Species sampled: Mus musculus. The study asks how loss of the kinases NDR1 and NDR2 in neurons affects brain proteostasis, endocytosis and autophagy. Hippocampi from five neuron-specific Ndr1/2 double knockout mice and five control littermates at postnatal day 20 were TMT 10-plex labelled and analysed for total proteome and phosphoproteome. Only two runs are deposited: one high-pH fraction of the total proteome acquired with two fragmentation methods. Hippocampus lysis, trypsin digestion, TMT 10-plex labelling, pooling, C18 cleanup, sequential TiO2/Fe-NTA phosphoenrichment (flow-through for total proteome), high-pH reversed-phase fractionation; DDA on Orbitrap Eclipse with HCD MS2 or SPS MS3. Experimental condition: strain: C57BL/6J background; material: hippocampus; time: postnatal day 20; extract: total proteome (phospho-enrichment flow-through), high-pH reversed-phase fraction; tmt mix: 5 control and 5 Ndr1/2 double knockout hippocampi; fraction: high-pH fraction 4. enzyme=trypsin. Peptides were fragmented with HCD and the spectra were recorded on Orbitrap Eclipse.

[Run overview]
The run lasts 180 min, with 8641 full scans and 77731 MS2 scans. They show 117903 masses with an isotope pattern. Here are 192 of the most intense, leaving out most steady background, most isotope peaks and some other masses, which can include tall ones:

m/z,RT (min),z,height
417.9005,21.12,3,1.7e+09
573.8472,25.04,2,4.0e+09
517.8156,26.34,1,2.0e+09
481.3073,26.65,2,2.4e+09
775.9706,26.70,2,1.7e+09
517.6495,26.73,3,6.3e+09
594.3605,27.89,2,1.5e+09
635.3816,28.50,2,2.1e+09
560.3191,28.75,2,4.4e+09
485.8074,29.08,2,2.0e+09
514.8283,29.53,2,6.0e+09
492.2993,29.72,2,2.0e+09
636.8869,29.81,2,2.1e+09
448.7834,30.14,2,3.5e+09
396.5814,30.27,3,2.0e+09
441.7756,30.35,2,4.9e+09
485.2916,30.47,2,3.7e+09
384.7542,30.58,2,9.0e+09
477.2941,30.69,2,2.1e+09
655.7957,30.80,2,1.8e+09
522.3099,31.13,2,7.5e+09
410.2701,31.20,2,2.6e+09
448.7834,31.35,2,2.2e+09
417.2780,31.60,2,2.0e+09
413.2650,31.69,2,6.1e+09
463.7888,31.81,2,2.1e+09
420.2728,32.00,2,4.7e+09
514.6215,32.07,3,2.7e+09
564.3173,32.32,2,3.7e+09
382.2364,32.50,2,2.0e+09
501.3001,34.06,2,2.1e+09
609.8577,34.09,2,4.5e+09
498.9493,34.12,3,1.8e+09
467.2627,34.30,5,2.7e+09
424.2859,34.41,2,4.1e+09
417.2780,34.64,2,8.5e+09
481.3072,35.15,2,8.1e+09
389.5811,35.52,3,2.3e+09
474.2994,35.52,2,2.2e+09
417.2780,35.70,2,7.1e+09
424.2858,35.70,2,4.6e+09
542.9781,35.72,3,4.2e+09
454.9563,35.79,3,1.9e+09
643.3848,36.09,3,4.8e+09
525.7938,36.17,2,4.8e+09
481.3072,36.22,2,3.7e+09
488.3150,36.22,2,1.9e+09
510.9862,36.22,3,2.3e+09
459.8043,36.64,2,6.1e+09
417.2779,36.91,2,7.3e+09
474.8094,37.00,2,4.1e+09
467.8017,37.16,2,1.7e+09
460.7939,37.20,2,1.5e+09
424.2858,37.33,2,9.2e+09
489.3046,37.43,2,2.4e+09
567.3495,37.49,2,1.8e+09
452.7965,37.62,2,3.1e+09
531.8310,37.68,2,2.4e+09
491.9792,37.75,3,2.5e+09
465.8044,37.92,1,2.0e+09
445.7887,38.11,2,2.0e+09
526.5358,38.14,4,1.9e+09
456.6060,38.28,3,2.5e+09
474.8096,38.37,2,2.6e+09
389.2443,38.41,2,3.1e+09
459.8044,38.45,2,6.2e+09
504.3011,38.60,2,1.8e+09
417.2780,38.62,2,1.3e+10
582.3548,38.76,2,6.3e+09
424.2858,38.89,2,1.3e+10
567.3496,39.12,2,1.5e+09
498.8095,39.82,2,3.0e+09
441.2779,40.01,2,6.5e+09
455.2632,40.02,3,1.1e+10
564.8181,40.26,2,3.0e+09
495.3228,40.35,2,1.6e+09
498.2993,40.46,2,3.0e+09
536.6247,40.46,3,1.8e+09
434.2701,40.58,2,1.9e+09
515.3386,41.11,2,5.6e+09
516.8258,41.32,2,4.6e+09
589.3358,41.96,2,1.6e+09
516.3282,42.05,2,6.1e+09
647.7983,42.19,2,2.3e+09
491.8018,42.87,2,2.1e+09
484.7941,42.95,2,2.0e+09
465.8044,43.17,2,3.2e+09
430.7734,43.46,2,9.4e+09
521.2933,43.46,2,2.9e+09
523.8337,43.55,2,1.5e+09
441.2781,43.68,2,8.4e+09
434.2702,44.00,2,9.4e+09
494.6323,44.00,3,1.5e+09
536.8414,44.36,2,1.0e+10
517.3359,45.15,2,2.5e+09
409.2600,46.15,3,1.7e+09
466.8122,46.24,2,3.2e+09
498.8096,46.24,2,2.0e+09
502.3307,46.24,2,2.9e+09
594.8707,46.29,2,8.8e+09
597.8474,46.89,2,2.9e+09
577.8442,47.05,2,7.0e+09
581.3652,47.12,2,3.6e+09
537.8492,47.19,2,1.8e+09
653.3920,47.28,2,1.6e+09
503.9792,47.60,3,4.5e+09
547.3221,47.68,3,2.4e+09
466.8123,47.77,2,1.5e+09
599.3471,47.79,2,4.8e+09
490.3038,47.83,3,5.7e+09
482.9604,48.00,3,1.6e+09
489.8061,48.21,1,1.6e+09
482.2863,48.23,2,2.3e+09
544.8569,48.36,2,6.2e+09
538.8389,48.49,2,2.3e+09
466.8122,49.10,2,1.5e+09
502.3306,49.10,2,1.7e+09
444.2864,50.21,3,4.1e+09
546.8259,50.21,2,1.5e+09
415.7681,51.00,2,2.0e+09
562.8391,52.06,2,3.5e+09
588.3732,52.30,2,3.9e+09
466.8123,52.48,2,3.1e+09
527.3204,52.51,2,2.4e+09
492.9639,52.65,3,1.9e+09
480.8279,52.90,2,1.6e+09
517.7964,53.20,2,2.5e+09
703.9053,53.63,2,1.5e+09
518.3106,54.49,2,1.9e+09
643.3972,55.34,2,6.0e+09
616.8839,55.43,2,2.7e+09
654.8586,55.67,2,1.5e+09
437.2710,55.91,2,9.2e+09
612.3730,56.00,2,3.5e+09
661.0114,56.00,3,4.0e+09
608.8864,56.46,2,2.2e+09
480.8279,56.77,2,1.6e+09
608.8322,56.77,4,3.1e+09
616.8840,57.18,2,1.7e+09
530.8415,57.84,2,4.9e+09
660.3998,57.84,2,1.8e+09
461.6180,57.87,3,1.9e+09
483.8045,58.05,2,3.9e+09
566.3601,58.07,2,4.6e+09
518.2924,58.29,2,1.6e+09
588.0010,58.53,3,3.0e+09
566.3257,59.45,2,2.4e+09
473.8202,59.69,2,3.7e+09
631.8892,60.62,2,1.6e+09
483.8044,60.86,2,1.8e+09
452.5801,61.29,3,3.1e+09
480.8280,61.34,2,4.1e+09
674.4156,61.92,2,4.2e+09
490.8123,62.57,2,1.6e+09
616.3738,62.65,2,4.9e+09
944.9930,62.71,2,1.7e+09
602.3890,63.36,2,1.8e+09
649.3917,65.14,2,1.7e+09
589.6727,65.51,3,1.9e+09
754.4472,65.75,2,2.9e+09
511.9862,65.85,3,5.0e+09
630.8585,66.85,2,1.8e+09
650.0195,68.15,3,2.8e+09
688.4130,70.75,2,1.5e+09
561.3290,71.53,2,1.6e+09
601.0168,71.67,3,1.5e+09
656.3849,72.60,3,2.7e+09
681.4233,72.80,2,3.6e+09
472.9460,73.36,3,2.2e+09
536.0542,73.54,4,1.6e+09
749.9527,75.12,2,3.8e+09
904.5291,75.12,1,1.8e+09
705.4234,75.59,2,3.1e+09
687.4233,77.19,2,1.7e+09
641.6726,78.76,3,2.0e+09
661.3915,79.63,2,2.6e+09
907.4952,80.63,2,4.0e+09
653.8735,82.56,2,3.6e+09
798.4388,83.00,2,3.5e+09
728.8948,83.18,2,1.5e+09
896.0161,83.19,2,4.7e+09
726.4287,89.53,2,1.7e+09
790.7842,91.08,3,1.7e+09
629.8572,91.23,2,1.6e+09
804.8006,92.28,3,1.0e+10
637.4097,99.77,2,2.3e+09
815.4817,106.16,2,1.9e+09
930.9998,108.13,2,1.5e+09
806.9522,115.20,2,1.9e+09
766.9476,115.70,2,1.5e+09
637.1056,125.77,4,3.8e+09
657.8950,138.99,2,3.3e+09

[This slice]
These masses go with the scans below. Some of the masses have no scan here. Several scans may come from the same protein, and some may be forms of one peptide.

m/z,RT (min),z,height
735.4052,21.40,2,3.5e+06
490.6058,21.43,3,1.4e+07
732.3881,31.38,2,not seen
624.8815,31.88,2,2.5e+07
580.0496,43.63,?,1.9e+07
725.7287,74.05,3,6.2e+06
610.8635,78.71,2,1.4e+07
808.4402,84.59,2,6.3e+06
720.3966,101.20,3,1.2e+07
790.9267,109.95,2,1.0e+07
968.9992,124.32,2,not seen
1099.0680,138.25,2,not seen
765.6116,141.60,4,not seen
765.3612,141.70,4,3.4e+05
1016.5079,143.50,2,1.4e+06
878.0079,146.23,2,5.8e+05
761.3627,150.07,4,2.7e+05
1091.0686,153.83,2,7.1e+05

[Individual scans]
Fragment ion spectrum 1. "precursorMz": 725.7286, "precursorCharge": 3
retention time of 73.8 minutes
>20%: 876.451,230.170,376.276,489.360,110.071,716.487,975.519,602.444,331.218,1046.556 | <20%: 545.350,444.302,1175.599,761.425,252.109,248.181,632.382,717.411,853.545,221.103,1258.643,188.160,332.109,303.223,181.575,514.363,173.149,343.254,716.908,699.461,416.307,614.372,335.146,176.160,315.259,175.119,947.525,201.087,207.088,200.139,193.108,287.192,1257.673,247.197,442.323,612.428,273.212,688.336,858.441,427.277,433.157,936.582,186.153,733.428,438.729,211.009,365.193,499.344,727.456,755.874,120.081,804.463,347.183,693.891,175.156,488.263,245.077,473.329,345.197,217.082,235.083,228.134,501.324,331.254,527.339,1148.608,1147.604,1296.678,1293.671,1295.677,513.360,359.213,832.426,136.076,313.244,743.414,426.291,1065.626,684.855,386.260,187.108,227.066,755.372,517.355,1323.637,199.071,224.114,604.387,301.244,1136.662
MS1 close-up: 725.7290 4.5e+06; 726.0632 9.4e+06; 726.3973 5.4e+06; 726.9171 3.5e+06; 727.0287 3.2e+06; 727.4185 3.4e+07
Ions assigned: {"y1": 376.276, "y2": 489.360, "y3": 602.444, "y4": 716.487, "y5": 853.545, "y5(2+)": 427.277, "b1": 331.218, "b2": 444.302, "b3": 545.350, "b4": 632.382, "b5": 761.425, "b6": 876.451, "b7": 975.519, "b8": 1046.556, "b9": 1175.599, "y4-NH3": 699.461, "y6-CH4SO": 936.582, "y7-CH4SO": 1065.626, "y8-CH4SO": 1136.662, "b2-H2O": 426.291, "b3-H2O": 527.339, "b4-H2O": 614.372, "b5-H2O": 743.414, "b6-H2O": 858.441, "b10-CH4SO": 1258.643, "a1": 303.223, "a2": 416.307, "a3": 517.355, "a4": 604.387, "a5": 733.428, "a7": 947.525, "a9": 1147.604, "internal-SE-H2O": 199.071, "internal-NI-CO": 200.139, "internal-AE": 201.087, "internal-SE": 217.082, "internal-HN-CO": 224.114, "internal-ED-H2O": 227.066, "internal-NI": 228.134, "internal-ED": 245.077, "internal-HN": 252.109, "internal-SED": 332.109, "internal-HNI": 365.193, "internal-TSED": 433.157, "immonium H": 110.071, "whole tag": 230.170, "a9 13C": 1148.608}
Match: [+229.1629]-TITSEDVAEM[+15.9949]HNILK[+229.1629] (prob. 0.99)
Protein: Phosphatidylinositol 5-phosphate 4-kinase type-2 alpha (Pip4k2a, O70172)

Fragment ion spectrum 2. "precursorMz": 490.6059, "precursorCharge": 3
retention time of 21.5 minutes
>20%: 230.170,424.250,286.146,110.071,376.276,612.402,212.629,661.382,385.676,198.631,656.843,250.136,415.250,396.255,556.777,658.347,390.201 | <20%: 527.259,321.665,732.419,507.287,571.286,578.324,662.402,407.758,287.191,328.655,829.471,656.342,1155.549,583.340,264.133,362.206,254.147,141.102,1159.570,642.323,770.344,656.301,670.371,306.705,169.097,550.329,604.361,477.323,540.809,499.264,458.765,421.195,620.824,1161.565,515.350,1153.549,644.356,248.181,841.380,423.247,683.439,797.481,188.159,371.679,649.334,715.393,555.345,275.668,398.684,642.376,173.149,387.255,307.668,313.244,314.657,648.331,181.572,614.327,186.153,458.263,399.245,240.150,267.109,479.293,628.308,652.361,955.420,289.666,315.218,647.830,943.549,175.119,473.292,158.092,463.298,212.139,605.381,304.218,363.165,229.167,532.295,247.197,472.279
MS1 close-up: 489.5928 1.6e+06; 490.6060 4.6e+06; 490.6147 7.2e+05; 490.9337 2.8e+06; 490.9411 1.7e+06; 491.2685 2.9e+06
Ions assigned: {"y1": 376.276, "y3(2+)": 315.218, "y5(2+)": 407.758, "y6": 943.549, "y6(2+)": 472.279, "y7(2+)": 540.809, "b1": 390.201, "b2": 527.259, "b2(2+)": 264.133, "b3": 656.301, "b3(2+)": 328.655, "b4": 770.344, "b4(2+)": 385.676, "b5": 841.380, "b5(2+)": 421.195, "y2-NH3": 515.350, "y3-NH3": 612.402, "y3-NH3(2+)": 306.705, "y4-NH3": 683.439, "y5-NH3": 797.481, "y5-NH3(2+)": 399.245, "y7-NH3(2+)": 532.295, "a1": 362.206, "a2": 499.264, "a3": 628.308, "immonium H": 110.071, "whole tag": 230.170}
Match: [+229.1629]-C[+57.0215]HENAPRK[+229.1629] (prob. 0.99)
Protein: Phosphatidylinositol 5-phosphate 4-kinase type-2 alpha (Pip4k2a, O70172)
Apparently also in the isolation window: [+229.1629]-GHM[+15.9949]APAGNNK[+229.1629] (3+, m/z 490.93): b2 424.250, b3 571.286, y3 604.361, b4 642.323, y4 661.382, y5 732.419, y6 829.471

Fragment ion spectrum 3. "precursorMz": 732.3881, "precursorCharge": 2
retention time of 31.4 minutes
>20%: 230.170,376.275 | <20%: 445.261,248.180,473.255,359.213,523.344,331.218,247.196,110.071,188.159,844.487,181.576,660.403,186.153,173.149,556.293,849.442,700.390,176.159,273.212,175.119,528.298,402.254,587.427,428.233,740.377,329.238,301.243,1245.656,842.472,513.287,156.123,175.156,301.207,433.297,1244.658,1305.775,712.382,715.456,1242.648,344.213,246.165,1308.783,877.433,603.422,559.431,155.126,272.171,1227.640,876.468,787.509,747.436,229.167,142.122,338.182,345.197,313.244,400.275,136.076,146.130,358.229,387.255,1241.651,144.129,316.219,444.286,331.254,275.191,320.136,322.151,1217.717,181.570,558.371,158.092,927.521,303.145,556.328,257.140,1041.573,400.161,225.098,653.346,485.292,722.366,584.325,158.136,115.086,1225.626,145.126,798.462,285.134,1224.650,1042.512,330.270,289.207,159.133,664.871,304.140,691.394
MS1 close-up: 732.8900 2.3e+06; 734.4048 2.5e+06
Ions assigned: {"y1": 376.275, "y2": 523.344, "y3": 660.403, "y4": 747.436, "y5": 844.487, "b1": 359.213, "b2": 473.255, "y6-CH4SO": 927.521, "y7-CH4SO": 1041.573, "b3-CH4SO": 556.293, "b4-CH4SO": 653.346, "b5-CH4SO": 740.377, "b6-CH4SO": 877.433, "a1": 331.218, "a2": 445.261, "precursor-CH4SO(2+)": 700.390, "internal-PSH-H2O": 304.140, "internal-PSH": 322.151, "immonium H": 110.071, "whole tag": 230.170}
Match: [+229.1629]-ENM[+15.9949]PSHFK[+229.1629] (prob. 0.99)
Protein: Phosphatidylinositol 5-phosphate 4-kinase type-2 alpha (Pip4k2a, O70172)

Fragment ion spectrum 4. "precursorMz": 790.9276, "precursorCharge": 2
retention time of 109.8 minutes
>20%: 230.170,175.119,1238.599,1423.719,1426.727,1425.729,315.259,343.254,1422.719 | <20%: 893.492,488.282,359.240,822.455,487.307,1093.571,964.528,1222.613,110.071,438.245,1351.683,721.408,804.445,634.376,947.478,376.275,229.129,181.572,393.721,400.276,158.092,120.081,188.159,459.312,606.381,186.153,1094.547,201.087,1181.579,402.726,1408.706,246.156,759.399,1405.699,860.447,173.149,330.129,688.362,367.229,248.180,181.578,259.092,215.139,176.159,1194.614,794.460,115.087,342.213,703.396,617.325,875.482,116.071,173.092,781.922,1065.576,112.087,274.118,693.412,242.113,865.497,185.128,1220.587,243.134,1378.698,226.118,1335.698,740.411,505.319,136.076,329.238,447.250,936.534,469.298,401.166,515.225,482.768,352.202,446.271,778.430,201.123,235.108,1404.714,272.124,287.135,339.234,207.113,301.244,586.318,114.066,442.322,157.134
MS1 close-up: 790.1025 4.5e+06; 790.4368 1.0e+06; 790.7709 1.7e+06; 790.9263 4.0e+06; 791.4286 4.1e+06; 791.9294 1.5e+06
Ions assigned: {"y1": 175.119, "y2": 246.156, "y3": 359.240, "y4": 488.282, "y5": 617.325, "y6": 688.362, "y7": 759.399, "y8": 860.447, "y9": 947.478, "y10": 1094.547, "y11": 1181.579, "y12": 1238.599, "b1": 343.254, "b2": 400.276, "b3": 487.307, "b4": 634.376, "b5": 721.408, "b6": 822.455, "b7": 893.492, "b8": 964.528, "b9": 1093.571, "b10": 1222.613, "b11": 1335.698, "y1-NH3": 158.092, "y2-NH3": 229.129, "y3-NH3": 342.213, "y12-H2O": 1220.587, "b3-H2O": 469.298, "b5-H2O": 703.396, "b6-H2O": 804.445, "b7-H2O": 875.482, "a1": 315.259, "a3": 459.312, "a4": 606.381, "a5": 693.412, "a6": 794.460, "a7": 865.497, "a8": 936.534, "a9": 1065.576, "a10": 1194.614, "precursor-H2O(2+)": 781.922, "internal-LA-CO": 157.134, "internal-TA": 173.092, "internal-LA": 185.128, "internal-AE": 201.087, "internal-SF-CO": 207.113, "internal-EL-CO": 215.139, "internal-SF": 235.108, "internal-EL": 243.134, "internal-EE": 259.092, "internal-AAE": 272.124, "internal-AEE": 330.129, "internal-AAEE": 401.166, "immonium R-NH3": 112.087, "immonium F": 120.081, "whole tag": 230.170}
Match: [+229.1629]-LGSFSTAAEELAR (prob. 0.99)
Protein: Disabled homolog 2-interacting protein (Dab2ip, Q3UHC7)

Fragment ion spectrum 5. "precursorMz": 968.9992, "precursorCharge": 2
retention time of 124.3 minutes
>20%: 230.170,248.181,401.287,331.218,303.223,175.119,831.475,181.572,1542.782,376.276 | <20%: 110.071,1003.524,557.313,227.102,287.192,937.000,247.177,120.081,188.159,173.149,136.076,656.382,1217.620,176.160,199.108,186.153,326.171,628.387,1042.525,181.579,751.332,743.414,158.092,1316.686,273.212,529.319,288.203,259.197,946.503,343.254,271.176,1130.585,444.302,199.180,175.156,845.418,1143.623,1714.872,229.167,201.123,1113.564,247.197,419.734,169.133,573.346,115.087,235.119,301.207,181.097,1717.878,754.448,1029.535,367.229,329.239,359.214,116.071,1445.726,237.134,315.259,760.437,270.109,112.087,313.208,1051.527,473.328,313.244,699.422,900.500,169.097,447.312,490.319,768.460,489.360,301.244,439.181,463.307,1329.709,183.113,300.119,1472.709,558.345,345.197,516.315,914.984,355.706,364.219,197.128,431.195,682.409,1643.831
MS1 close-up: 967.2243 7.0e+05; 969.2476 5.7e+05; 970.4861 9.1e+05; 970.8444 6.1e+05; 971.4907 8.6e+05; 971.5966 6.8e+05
Ions assigned: {"y1": 175.119, "y2": 288.203, "y3": 401.287, "y4": 516.315, "y6": 760.437, "y7": 831.475, "y8": 946.503, "b1": 331.218, "b3": 557.313, "b4": 656.382, "b5": 743.414, "y1-NH3": 158.092, "y2-NH3": 271.176, "y9-CH4SO": 1029.535, "y10-CH4SO": 1130.585, "y11-CH4SO": 1217.620, "y12-CH4SO": 1316.686, "y13-CH4SO": 1445.726, "y14-CH4SO": 1542.782, "b8-CH4SO": 1042.525, "b9-CH4SO": 1113.564, "b12-CH4SO": 1472.709, "a1": 303.223, "a3": 529.319, "a4": 628.387, "precursor-CH4SO(2+)": 937.000, "internal-PEV": 326.171, "internal-DAML": 431.195, "immonium R-NH3": 112.087, "whole tag": 230.170}
Match: [+229.1629]-TPEVSTM[+15.9949]DAMLDLIR (prob. 0.99)
Protein: Excitatory amino acid transporter 3 (Slc1a1, P51906)

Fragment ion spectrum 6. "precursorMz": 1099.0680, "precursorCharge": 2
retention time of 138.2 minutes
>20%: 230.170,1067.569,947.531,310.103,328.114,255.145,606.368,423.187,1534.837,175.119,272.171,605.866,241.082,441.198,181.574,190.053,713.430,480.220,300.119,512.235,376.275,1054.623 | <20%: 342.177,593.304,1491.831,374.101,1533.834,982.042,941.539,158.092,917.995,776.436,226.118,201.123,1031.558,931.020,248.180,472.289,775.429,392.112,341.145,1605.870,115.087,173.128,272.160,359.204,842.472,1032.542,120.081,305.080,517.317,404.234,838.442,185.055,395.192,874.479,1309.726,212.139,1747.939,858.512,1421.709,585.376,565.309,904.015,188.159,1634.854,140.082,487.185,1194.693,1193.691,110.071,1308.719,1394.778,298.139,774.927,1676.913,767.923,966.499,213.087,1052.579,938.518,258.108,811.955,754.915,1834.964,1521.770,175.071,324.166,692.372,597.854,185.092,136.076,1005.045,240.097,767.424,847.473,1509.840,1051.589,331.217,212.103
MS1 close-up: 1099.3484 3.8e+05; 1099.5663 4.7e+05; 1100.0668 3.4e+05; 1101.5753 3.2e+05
Ions assigned: {"y1": 175.119, "y2": 272.171, "y3": 359.204, "y4": 472.289, "y5": 585.376, "y6": 713.430, "y7": 842.472, "y8": 941.539, "y9": 1054.623, "y10(2+)": 605.866, "b1": 190.053, "b2": 305.080, "b3": 392.112, "y1-NH3": 158.092, "y2-NH3": 255.145, "y3-NH3": 342.177, "y10-NH3": 1193.691, "y11-NH3": 1308.719, "y13-NH3": 1533.834, "y13-NH3(2+)": 767.424, "y17-NH3(2+)": 938.518, "b2-CH4SO": 241.082, "b3-CH4SO": 328.114, "b3-H2O": 374.101, "b4-CH4SO": 441.198, "b4-H2O": 487.185, "b5-CH4SO": 512.235, "internal-SLA": 272.160, "internal-PQD": 341.145, "y10(2+) 13C": 606.368, "y13-NH3(2+) 13C": 767.923, "y10-NH3 13C": 1194.693, "y11-NH3 13C": 1309.726}
Match: [+42.0106]-M[+15.9949]DSLAAPQDRLVEQLLSPR (prob. 0.99)
Protein: Septin (Gm49601, A0A338P6R8)

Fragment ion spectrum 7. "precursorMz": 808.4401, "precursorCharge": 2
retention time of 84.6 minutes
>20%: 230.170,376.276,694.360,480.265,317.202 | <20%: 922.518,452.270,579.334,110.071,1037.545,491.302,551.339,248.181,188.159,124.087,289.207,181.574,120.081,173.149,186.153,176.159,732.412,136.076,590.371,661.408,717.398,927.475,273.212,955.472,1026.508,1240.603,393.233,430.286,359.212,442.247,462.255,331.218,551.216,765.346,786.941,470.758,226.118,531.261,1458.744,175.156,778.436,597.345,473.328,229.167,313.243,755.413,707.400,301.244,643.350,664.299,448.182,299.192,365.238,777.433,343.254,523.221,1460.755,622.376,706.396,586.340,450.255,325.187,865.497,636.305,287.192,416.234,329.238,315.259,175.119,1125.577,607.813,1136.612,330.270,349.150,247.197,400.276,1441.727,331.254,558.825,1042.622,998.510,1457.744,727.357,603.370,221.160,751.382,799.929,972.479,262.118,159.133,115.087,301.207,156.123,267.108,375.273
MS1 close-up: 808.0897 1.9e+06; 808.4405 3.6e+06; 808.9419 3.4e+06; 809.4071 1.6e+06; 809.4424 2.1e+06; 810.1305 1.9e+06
Ions assigned: {"y1": 376.276, "y2": 491.302, "y3": 590.371, "y4": 661.408, "y6": 865.497, "y7": 922.518, "y8": 1037.545, "y9": 1136.612, "b1": 317.202, "b2": 480.265, "b3": 579.334, "b4": 694.360, "b5": 751.382, "b7": 955.472, "b8": 1026.508, "b9": 1125.577, "b10": 1240.603, "b2-H2O": 462.255, "a1": 289.207, "a2": 452.270, "a3": 551.339, "a7": 927.475, "a8": 998.510, "precursor-NH3(2+)": 799.929, "internal-GGF": 262.118, "immonium F": 120.081, "immonium Y": 136.076, "whole tag": 230.170}
Match: [+229.1629]-SYVN[+0.9840]GGFAVDK[+229.1629] (prob. 0.99)
Protein: Excitatory amino acid transporter 3 (Slc1a1, P51906)

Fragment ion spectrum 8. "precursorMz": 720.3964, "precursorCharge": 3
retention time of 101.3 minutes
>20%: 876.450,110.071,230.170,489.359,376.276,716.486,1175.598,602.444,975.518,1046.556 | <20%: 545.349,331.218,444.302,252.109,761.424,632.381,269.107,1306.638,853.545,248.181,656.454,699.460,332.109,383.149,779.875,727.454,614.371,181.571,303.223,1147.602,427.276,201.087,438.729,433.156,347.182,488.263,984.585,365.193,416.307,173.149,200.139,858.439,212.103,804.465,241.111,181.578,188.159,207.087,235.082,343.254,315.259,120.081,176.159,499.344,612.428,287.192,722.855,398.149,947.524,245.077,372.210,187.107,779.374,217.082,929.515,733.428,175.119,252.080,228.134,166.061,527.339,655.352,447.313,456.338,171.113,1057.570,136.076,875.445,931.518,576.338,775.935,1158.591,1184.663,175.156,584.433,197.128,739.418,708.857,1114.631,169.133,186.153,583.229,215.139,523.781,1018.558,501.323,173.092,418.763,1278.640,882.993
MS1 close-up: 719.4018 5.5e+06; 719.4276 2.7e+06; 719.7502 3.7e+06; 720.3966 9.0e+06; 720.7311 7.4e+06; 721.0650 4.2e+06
Against scan 1, this peptide measures about 16.00 Da lighter. The peaks in common include that scan's b8, b9, y1, y2, y3, y4, y5 and y5(2+).
Ions assigned: {"y1": 376.276, "y2": 489.359, "y3": 602.444, "y4": 716.486, "y5": 853.545, "y5(2+)": 427.276, "y6": 984.585, "y8": 1184.663, "y13(2+)": 858.439, "b1": 331.218, "b2": 444.302, "b3": 545.349, "b4": 632.381, "b5": 761.424, "b6": 876.450, "b7": 975.518, "b8": 1046.556, "b9": 1175.598, "b10": 1306.638, "b12(2+)": 779.374, "y3-H2O": 584.433, "y4-NH3": 699.460, "y5-NH3(2+)": 418.763, "b3-H2O": 527.339, "b4-H2O": 614.371, "a1": 303.223, "a2": 416.307, "a5": 733.428, "a7": 947.524, "a8": 1018.558, "a9": 1147.602, "a10": 1278.640, "internal-VA": 171.113, "internal-AE-CO": 173.092, "internal-IT-H2O": 197.128, "internal-NI-CO": 200.139, "internal-AE": 201.087, "internal-IT": 215.139, "internal-SE": 217.082, "internal-NI": 228.134, "internal-MH-CO": 241.111, "internal-ED": 245.077, "internal-HN": 252.109, "internal-MH": 269.107, "internal-SED": 332.109, "internal-HNI": 365.193, "internal-MHN": 383.149, "internal-EMH": 398.149, "internal-TSED": 433.156, "immonium H": 110.071, "whole tag": 230.170}
Match: [+229.1629]-TITSEDVAEMHNILK[+229.1629] (prob. 0.99)
Protein: Phosphatidylinositol 5-phosphate 4-kinase type-2 alpha (Pip4k2a, O70172)

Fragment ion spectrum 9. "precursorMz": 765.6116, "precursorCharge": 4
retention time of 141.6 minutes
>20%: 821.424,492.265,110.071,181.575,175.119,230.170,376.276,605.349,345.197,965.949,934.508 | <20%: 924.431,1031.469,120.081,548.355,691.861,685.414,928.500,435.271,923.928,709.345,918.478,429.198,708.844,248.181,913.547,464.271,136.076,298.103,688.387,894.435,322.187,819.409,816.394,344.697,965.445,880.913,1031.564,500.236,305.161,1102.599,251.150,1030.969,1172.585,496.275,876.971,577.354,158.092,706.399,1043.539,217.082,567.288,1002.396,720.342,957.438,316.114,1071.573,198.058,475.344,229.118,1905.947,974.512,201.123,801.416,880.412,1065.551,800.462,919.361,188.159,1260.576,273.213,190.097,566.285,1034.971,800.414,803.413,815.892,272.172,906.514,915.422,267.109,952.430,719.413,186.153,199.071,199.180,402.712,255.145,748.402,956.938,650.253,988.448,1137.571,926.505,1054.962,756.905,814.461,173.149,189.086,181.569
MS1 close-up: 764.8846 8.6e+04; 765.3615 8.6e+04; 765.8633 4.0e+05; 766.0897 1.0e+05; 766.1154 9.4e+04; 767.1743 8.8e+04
Ions assigned: {"y1": 175.119, "y2": 322.187, "y3": 435.271, "y4": 548.355, "y5": 685.414, "y6": 814.461, "y7": 928.500, "y10": 1260.576, "y11(2+)": 708.844, "y13(2+)": 815.892, "y14(2+)": 880.412, "y15(2+)": 923.928, "b1": 345.197, "b2": 492.265, "b3": 605.349, "b4": 706.399, "b5": 821.424, "b6": 934.508, "b7": 1065.551, "y1-NH3": 158.092, "y2-NH3": 305.161, "y15-NH3(2+)": 915.422, "y16-H2O(2+)": 988.448, "b4-H2O": 688.387, "b5-H2O": 803.413, "a2": 464.271, "a3": 577.354, "a6": 906.514, "internal-TD-CO": 189.086, "internal-TD-H2O": 199.071, "internal-DL-CO": 201.123, "internal-TD": 217.082, "internal-DL": 229.118, "internal-HL": 251.150, "internal-EH": 267.109, "immonium H": 110.071, "immonium F": 120.081, "whole tag": 230.170, "y11(2+) 13C": 709.345, "y13(2+) 13C": 816.394, "y14(2+) 13C": 880.913, "y15(2+) 13C": 924.431}
Match: [+229.1629]-DFLTDLMM[+15.9949]SEVDRC[+57.0215]GDNEHLIFR selected as M+1 (prob. 0.90); else [+229.1629]-DFLTDLM[+15.9949]MSEVDRC[+57.0215]GDNEHLIFR selected as M+1 (prob. 0.05)
Positional isomers that this scan does not fully resolve.
Protein: Disabled homolog 2-interacting protein (Dab2ip, Q3UHC7)

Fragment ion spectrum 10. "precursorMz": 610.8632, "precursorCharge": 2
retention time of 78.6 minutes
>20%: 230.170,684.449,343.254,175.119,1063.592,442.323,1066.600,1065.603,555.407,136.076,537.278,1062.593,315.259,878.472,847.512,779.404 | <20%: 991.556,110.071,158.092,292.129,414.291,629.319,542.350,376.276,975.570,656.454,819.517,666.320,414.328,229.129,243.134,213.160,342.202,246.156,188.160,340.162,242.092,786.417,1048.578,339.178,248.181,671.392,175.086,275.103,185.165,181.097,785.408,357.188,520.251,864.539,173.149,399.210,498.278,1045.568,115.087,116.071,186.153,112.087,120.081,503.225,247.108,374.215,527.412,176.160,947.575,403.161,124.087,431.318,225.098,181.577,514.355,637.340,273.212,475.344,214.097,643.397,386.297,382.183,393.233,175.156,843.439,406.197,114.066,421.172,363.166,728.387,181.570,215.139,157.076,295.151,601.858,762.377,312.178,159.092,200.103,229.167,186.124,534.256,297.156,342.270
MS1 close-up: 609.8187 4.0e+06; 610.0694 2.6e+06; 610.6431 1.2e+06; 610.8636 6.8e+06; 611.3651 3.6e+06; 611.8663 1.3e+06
Ions assigned: {"y1": 175.119, "y2": 246.156, "y3": 374.215, "y4": 537.278, "y5": 666.320, "y6": 779.404, "y7": 878.472, "b1": 343.254, "b2": 442.323, "b3": 555.407, "b4": 684.449, "b5": 847.512, "b6": 975.570, "y1-NH3": 158.092, "y2-NH3": 229.129, "y3-NH3": 357.188, "y4-NH3": 520.251, "y6-NH3": 762.377, "a1": 315.259, "a2": 414.328, "a3": 527.412, "a4": 656.454, "a5": 819.517, "a6": 947.575, "precursor-H2O(2+)": 601.858, "internal-VL-CO": 185.165, "internal-QA": 200.103, "internal-VL": 213.160, "internal-LE-CO": 215.139, "internal-LE": 243.134, "internal-YQ": 292.129, "internal-VLE": 342.202, "internal-YQA": 363.166, "internal-EYQ-H2O": 403.161, "internal-LEY": 406.197, "internal-EYQ": 421.172, "internal-LEYQ": 534.256, "immonium R-NH3": 112.087, "immonium Y": 136.076, "whole tag": 230.170}
Match: [+229.1629]-LVLEYQAR (prob. 0.99)
Protein: Disabled homolog 2-interacting protein (Dab2ip, Q3UHC7)

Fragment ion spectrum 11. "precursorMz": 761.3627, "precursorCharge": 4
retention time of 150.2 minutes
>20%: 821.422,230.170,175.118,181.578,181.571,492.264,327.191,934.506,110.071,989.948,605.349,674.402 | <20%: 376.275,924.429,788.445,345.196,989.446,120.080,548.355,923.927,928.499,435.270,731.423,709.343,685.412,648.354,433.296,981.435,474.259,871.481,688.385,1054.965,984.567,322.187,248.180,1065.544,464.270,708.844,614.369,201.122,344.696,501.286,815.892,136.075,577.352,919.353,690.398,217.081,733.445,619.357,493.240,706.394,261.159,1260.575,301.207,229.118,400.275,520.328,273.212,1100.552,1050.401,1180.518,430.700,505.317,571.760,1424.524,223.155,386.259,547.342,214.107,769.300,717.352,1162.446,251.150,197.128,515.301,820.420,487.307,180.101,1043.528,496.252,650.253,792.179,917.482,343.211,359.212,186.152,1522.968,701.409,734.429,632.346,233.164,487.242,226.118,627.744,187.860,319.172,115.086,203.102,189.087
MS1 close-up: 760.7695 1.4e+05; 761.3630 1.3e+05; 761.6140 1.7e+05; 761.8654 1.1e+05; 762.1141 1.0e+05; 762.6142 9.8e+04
Ions assigned: {"y1": 175.118, "y2": 322.187, "y3": 435.270, "y4": 548.355, "y5": 685.412, "y5(2+)": 343.211, "y7": 928.499, "y8": 1043.528, "y9": 1100.552, "y10": 1260.575, "y11(2+)": 708.844, "y13(2+)": 815.892, "y15(2+)": 923.927, "y16(2+)": 989.446, "y17(2+)": 1054.965, "b1": 345.196, "b2": 492.264, "b3": 605.349, "b4": 706.394, "b5": 821.422, "b6": 934.506, "b7": 1065.544, "b2-H2O": 474.259, "b4-H2O": 688.385, "a2": 464.270, "a3": 577.352, "internal-TD-CO": 189.087, "internal-DL-CO": 201.122, "internal-TD": 217.081, "internal-HL-CO": 223.155, "internal-DL": 229.118, "internal-FL-CO": 233.164, "internal-HL": 251.150, "internal-FL": 261.159, "immonium H": 110.071, "immonium F": 120.080, "whole tag": 230.170, "y11(2+) 13C": 709.343, "y15(2+) 13C": 924.429, "y16(2+) 13C": 989.948}
Match: [+229.1629]-DFLTDLMMSEVDRC[+57.0215]GDNEHLIFR (prob. 0.99)
Protein: Disabled homolog 2-interacting protein (Dab2ip, Q3UHC7)

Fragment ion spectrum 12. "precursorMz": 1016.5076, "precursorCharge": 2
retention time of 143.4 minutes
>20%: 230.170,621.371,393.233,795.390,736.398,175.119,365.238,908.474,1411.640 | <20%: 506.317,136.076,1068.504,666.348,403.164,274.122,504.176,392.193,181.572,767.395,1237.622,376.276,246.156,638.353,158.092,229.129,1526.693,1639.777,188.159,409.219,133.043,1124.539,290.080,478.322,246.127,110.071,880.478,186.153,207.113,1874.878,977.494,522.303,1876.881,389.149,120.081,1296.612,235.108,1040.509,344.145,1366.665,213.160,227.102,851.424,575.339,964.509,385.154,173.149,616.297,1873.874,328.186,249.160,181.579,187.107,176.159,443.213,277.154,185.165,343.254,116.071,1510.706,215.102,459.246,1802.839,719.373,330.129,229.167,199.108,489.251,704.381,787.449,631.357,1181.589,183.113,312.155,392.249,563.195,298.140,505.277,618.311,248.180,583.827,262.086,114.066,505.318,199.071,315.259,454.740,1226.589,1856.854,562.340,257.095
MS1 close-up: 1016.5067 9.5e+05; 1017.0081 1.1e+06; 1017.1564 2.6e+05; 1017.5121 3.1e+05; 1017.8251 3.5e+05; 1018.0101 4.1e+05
Ions assigned: {"y1": 175.119, "y2": 246.156, "y3": 409.219, "y4": 522.303, "y5": 621.371, "y6": 736.398, "y7": 851.424, "y8": 964.509, "y9": 1124.539, "y10": 1237.622, "y11": 1366.665, "y12": 1526.693, "y13": 1639.777, "b1": 393.233, "b2": 506.317, "b3": 666.348, "b4": 795.390, "b5": 908.474, "b6": 1068.504, "b7": 1181.589, "b8": 1296.612, "b9": 1411.640, "b10": 1510.706, "y1-NH3": 158.092, "y2-NH3": 229.129, "y3-NH3": 392.193, "y4-NH3": 505.277, "y6-NH3": 719.373, "a1": 365.238, "a2": 478.322, "a3": 638.353, "a4": 767.395, "a5": 880.478, "a6": 1040.509, "internal-VL-CO": 185.165, "internal-DV-CO": 187.107, "internal-YA-CO": 207.113, "internal-VL": 213.160, "internal-DV": 215.102, "internal-YA": 235.108, "internal-LC[+57.0215]-CO": 246.127, "internal-LY-CO": 249.160, "internal-C[+57.0215]E-CO": 262.086, "internal-LC[+57.0215]": 274.122, "internal-LY": 277.154, "internal-C[+57.0215]E": 290.080, "internal-DVL": 328.186, "internal-DDV": 330.129, "internal-LDD": 344.145, "internal-LC[+57.0215]E-H2O": 385.154, "internal-C[+57.0215]LD": 389.149, "internal-LC[+57.0215]E": 403.164, "internal-LDDV": 443.213, "internal-C[+57.0215]LDD": 504.176, "internal-C[+57.0215]ELC[+57.0215]": 563.195, "immonium C(cam)": 133.043, "immonium Y": 136.076, "whole tag": 230.170}
Match: [+229.1629]-YLC[+57.0215]ELC[+57.0215]LDDVLYAR (prob. 0.99)
Protein: Disabled homolog 2-interacting protein (Dab2ip, Q3UHC7)

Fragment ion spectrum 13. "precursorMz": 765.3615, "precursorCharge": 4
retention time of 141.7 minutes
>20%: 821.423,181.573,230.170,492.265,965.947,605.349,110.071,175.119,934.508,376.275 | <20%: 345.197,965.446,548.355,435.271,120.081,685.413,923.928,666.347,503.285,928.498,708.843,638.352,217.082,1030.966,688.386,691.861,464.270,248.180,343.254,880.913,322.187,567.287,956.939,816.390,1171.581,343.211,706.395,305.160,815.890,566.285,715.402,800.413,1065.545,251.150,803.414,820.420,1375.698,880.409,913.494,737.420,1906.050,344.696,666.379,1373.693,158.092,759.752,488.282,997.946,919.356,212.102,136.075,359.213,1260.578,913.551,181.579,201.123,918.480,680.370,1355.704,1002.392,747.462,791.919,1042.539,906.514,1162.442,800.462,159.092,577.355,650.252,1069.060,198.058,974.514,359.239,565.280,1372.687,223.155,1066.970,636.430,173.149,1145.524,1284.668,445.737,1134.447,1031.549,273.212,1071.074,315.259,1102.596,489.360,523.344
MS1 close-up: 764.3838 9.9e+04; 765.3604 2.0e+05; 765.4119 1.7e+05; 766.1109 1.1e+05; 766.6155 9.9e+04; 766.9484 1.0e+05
Against scan 11, this peptide measures about 16.00 Da heavier. Shared peaks include scan 11's y4, y5, y5(2+), y7, y10, y11(2+), y13(2+) and y15(2+).
Ions assigned: {"y1": 175.119, "y2": 322.187, "y3": 435.271, "y4": 548.355, "y5": 685.413, "y5(2+)": 343.211, "y7": 928.498, "y10": 1260.578, "y11(2+)": 708.843, "y13(2+)": 815.890, "y14(2+)": 880.409, "y15(2+)": 923.928, "b1": 345.197, "b2": 492.265, "b3": 605.349, "b4": 706.395, "b5": 821.423, "b6": 934.508, "b7": 1065.545, "y1-NH3": 158.092, "y2-NH3": 305.160, "b4-H2O": 688.386, "b5-H2O": 803.414, "a2": 464.270, "a3": 577.355, "a6": 906.514, "internal-TD": 217.082, "internal-HL-CO": 223.155, "internal-HL": 251.150, "immonium H": 110.071, "immonium F": 120.081, "whole tag": 230.170, "y13(2+) 13C": 816.390, "y14(2+) 13C": 880.913}
Match: [+229.1629]-DFLTDLMM[+15.9949]SEVDRC[+57.0215]GDNEHLIFR (prob. 0.95); else [+229.1629]-DFLTDLM[+15.9949]MSEVDRC[+57.0215]GDNEHLIFR (prob. 0.05)
Positional isomers that this scan does not fully resolve.
Protein: Disabled homolog 2-interacting protein (Dab2ip, Q3UHC7)

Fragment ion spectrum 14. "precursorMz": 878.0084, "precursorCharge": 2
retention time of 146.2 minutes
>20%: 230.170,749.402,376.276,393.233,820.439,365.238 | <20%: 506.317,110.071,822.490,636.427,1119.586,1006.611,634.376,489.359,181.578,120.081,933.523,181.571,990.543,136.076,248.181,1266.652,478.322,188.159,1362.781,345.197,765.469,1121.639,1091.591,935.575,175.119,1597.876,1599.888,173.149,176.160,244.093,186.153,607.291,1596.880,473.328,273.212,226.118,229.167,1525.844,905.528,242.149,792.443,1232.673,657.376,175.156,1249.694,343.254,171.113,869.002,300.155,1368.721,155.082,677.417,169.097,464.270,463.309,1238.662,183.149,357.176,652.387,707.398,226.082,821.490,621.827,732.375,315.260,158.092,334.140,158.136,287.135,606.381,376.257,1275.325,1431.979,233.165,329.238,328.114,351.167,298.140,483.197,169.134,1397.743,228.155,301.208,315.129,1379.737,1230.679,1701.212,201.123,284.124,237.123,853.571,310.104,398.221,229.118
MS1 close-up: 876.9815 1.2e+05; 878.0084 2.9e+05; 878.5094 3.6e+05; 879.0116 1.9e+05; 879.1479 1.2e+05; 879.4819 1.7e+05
Ions assigned: {"y1": 376.276, "y2": 489.359, "y3": 636.427, "y4": 765.469, "y5": 822.490, "y6": 935.575, "y7": 1006.611, "y8": 1121.639, "y9": 1249.694, "y10": 1362.781, "b1": 393.233, "b2": 506.317, "b3": 634.376, "b4": 749.402, "b5": 820.439, "b6": 933.523, "b7": 990.543, "b8": 1119.586, "b9": 1266.652, "b10": 1379.737, "y9-NH3": 1232.673, "b4-NH3": 732.375, "a1": 365.238, "a2": 478.322, "a3": 606.381, "a5": 792.443, "a6": 905.528, "a8": 1091.591, "a9": 1238.662, "precursor-H2O(2+)": 869.002, "internal-LG": 171.113, "internal-LQ": 242.149, "internal-QD": 244.093, "internal-DAL": 300.155, "internal-QDA": 315.129, "internal-GEF": 334.140, "internal-LQD": 357.176, "immonium F": 120.081, "immonium Y": 136.076, "whole tag": 230.170}
Match: [+229.1629]-YLQDALGEFIK[+229.1629] (prob. 0.99)
Protein: Disabled homolog 2-interacting protein (Dab2ip, Q3UHC7)

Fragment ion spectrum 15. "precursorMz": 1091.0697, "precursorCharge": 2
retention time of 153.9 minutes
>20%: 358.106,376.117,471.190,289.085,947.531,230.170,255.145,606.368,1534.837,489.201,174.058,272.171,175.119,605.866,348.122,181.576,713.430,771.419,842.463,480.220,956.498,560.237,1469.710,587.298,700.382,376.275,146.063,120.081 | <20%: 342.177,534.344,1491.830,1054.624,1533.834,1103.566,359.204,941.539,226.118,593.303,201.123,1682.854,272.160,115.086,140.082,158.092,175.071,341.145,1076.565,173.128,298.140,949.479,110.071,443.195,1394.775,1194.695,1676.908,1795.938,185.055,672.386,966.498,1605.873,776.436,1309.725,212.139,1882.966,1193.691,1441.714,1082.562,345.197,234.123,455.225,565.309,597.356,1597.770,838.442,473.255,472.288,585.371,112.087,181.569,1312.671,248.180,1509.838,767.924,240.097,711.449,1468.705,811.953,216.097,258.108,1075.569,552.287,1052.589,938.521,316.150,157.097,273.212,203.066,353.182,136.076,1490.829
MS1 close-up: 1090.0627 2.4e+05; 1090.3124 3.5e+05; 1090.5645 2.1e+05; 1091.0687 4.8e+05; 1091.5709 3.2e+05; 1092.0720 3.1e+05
Relative to scan 6, this peptide measures about 16.00 Da lighter. The peaks in common include that scan's y2, y3, y4, y5, y6, y8, y9 and y10(2+). Moved by the same mass: scan 6's b1 to 174.058, b2 to 289.085, b3 to 376.117.
Ions assigned: {"y1": 175.119, "y2": 272.171, "y3": 359.204, "y4": 472.288, "y5": 585.371, "y6": 713.430, "y8": 941.539, "y9": 1054.624, "y10(2+)": 605.866, "b1": 174.058, "b2": 289.085, "b3": 376.117, "b4": 489.201, "b5": 560.237, "b13": 1468.705, "y1-NH3": 158.092, "y2-NH3": 255.145, "y3-NH3": 342.177, "y10-NH3": 1193.691, "y10-NH3(2+)": 597.356, "y13-NH3": 1533.834, "y17-NH3(2+)": 938.521, "b3-H2O": 358.106, "b4-H2O": 471.190, "a1": 146.063, "a3": 348.122, "precursor-NH3(2+)": 1082.562, "internal-SL-CO": 173.128, "internal-DS-CO": 175.071, "internal-DS-H2O": 185.055, "internal-SL": 201.123, "internal-DS": 203.066, "internal-PQ": 226.118, "internal-EQ-H2O": 240.097, "internal-EQ": 258.108, "internal-SLA": 272.160, "internal-DSL-H2O": 298.140, "internal-DSL": 316.150, "internal-PQD": 341.145, "immonium R-NH3": 112.087, "y10(2+) 13C": 606.368, "y10-NH3 13C": 1194.695}
Match: [+42.0106]-MDSLAAPQDRLVEQLLSPR (prob. 0.99)
Protein: Septin (Gm49601, A0A338P6R8)

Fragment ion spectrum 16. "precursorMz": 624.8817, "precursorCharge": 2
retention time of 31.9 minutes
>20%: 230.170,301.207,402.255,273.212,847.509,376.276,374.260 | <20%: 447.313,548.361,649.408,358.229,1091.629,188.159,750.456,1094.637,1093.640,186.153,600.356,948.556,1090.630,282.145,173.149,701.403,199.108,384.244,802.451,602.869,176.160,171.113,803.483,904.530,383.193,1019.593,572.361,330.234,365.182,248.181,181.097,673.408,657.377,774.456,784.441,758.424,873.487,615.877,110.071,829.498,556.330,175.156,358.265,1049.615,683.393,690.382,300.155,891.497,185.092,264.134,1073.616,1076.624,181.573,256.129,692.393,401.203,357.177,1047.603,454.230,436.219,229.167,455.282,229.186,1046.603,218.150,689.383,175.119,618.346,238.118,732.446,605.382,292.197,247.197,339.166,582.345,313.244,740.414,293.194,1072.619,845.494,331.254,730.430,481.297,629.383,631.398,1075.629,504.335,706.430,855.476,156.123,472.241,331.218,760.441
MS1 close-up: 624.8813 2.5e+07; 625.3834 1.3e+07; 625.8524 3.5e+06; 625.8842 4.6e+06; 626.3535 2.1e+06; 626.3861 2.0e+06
Ions assigned: {"y1": 376.276, "y2": 447.313, "y3": 548.361, "y4": 649.408, "y5": 750.456, "y6": 847.509, "y7": 948.556, "b1": 301.207, "b2": 402.255, "b4": 600.356, "b5": 701.403, "b6": 802.451, "b7": 873.487, "y1-H2O": 358.265, "y4-H2O": 631.398, "y5-H2O": 732.446, "y6-H2O": 829.498, "b2-H2O": 384.244, "b3-H2O": 481.297, "b4-H2O": 582.345, "b5-H2O": 683.393, "b6-H2O": 784.441, "b7-H2O": 855.476, "a1": 273.212, "a2": 374.260, "a4": 572.361, "a5": 673.408, "a6": 774.456, "a7": 845.494, "precursor-H2O(2+)": 615.877, "internal-TP-CO": 171.113, "internal-TP-H2O": 181.097, "internal-TP": 199.108, "internal-TPT-H2O": 282.145, "internal-TPT": 300.155, "internal-TPTT": 401.203, "internal-PTTTA": 472.241, "whole tag": 230.170}
Match: [+229.1629]-ATPTTTAK[+229.1629] (prob. 0.99)
Protein: Voltage-dependent L-type calcium channel subunit beta-4 (Cacnb4, Q8R0S4)

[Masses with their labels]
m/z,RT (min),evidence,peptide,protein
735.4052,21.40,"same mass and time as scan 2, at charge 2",[+229.1629]-C[+57.0215]HENAPRK[+229.1629],Pip4k2a
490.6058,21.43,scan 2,[+229.1629]-C[+57.0215]HENAPRK[+229.1629],Pip4k2a
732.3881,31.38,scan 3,[+229.1629]-ENM[+15.9949]PSHFK[+229.1629],Pip4k2a
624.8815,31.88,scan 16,[+229.1629]-ATPTTTAK[+229.1629],Cacnb4
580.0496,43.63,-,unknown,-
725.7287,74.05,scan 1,[+229.1629]-TITSEDVAEM[+15.9949]HNILK[+229.1629],Pip4k2a
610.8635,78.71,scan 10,[+229.1629]-LVLEYQAR,Dab2ip
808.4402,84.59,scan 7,[+229.1629]-SYVN[+0.9840]GGFAVDK[+229.1629],Slc1a1
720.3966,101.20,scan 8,[+229.1629]-TITSEDVAEMHNILK[+229.1629],Pip4k2a
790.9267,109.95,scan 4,[+229.1629]-LGSFSTAAEELAR,Dab2ip
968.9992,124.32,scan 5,[+229.1629]-TPEVSTM[+15.9949]DAMLDLIR,Slc1a1
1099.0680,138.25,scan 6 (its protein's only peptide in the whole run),[+42.0106]-M[+15.9949]DSLAAPQDRLVEQLLSPR,Septin (A0A338P6R8) (rests on one peptide)
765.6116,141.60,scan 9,[+229.1629]-DFLTDLMM[+15.9949]SEVDRC[+57.0215]GDNEHLIFR selected as M+1 (site uncertain),Dab2ip
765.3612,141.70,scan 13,[+229.1629]-DFLTDLMM[+15.9949]SEVDRC[+57.0215]GDNEHLIFR (site uncertain),Dab2ip
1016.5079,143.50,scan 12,[+229.1629]-YLC[+57.0215]ELC[+57.0215]LDDVLYAR,Dab2ip
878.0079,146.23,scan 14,[+229.1629]-YLQDALGEFIK[+229.1629],Dab2ip
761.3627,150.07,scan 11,[+229.1629]-DFLTDLMMSEVDRC[+57.0215]GDNEHLIFR,Dab2ip
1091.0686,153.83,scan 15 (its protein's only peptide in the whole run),[+42.0106]-MDSLAAPQDRLVEQLLSPR,Septin (A0A338P6R8) (rests on one peptide)

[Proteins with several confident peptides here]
- Scans 1, 2, 3 and 8: 3 peptides of Phosphatidylinositol 5-phosphate 4-kinase type-2 alpha (Pip4k2a, O70172). These scans cover residues 82-89, 146-160 and 343-350 of its 405 residues.
- Scans 4, 9, 10, 11, 12, 13 and 14: 5 peptides of Disabled homolog 2-interacting protein (Dab2ip, Q3UHC7). These scans cover residues 231-244, 391-413, 433-443, 872-884 and 1073-1080 of its 1189 residues.
- Scans 5 and 7: 2 peptides of Excitatory amino acid transporter 3 (Slc1a1, P51906). These scans cover residues 133-147 and 501-511 of its 523 residues.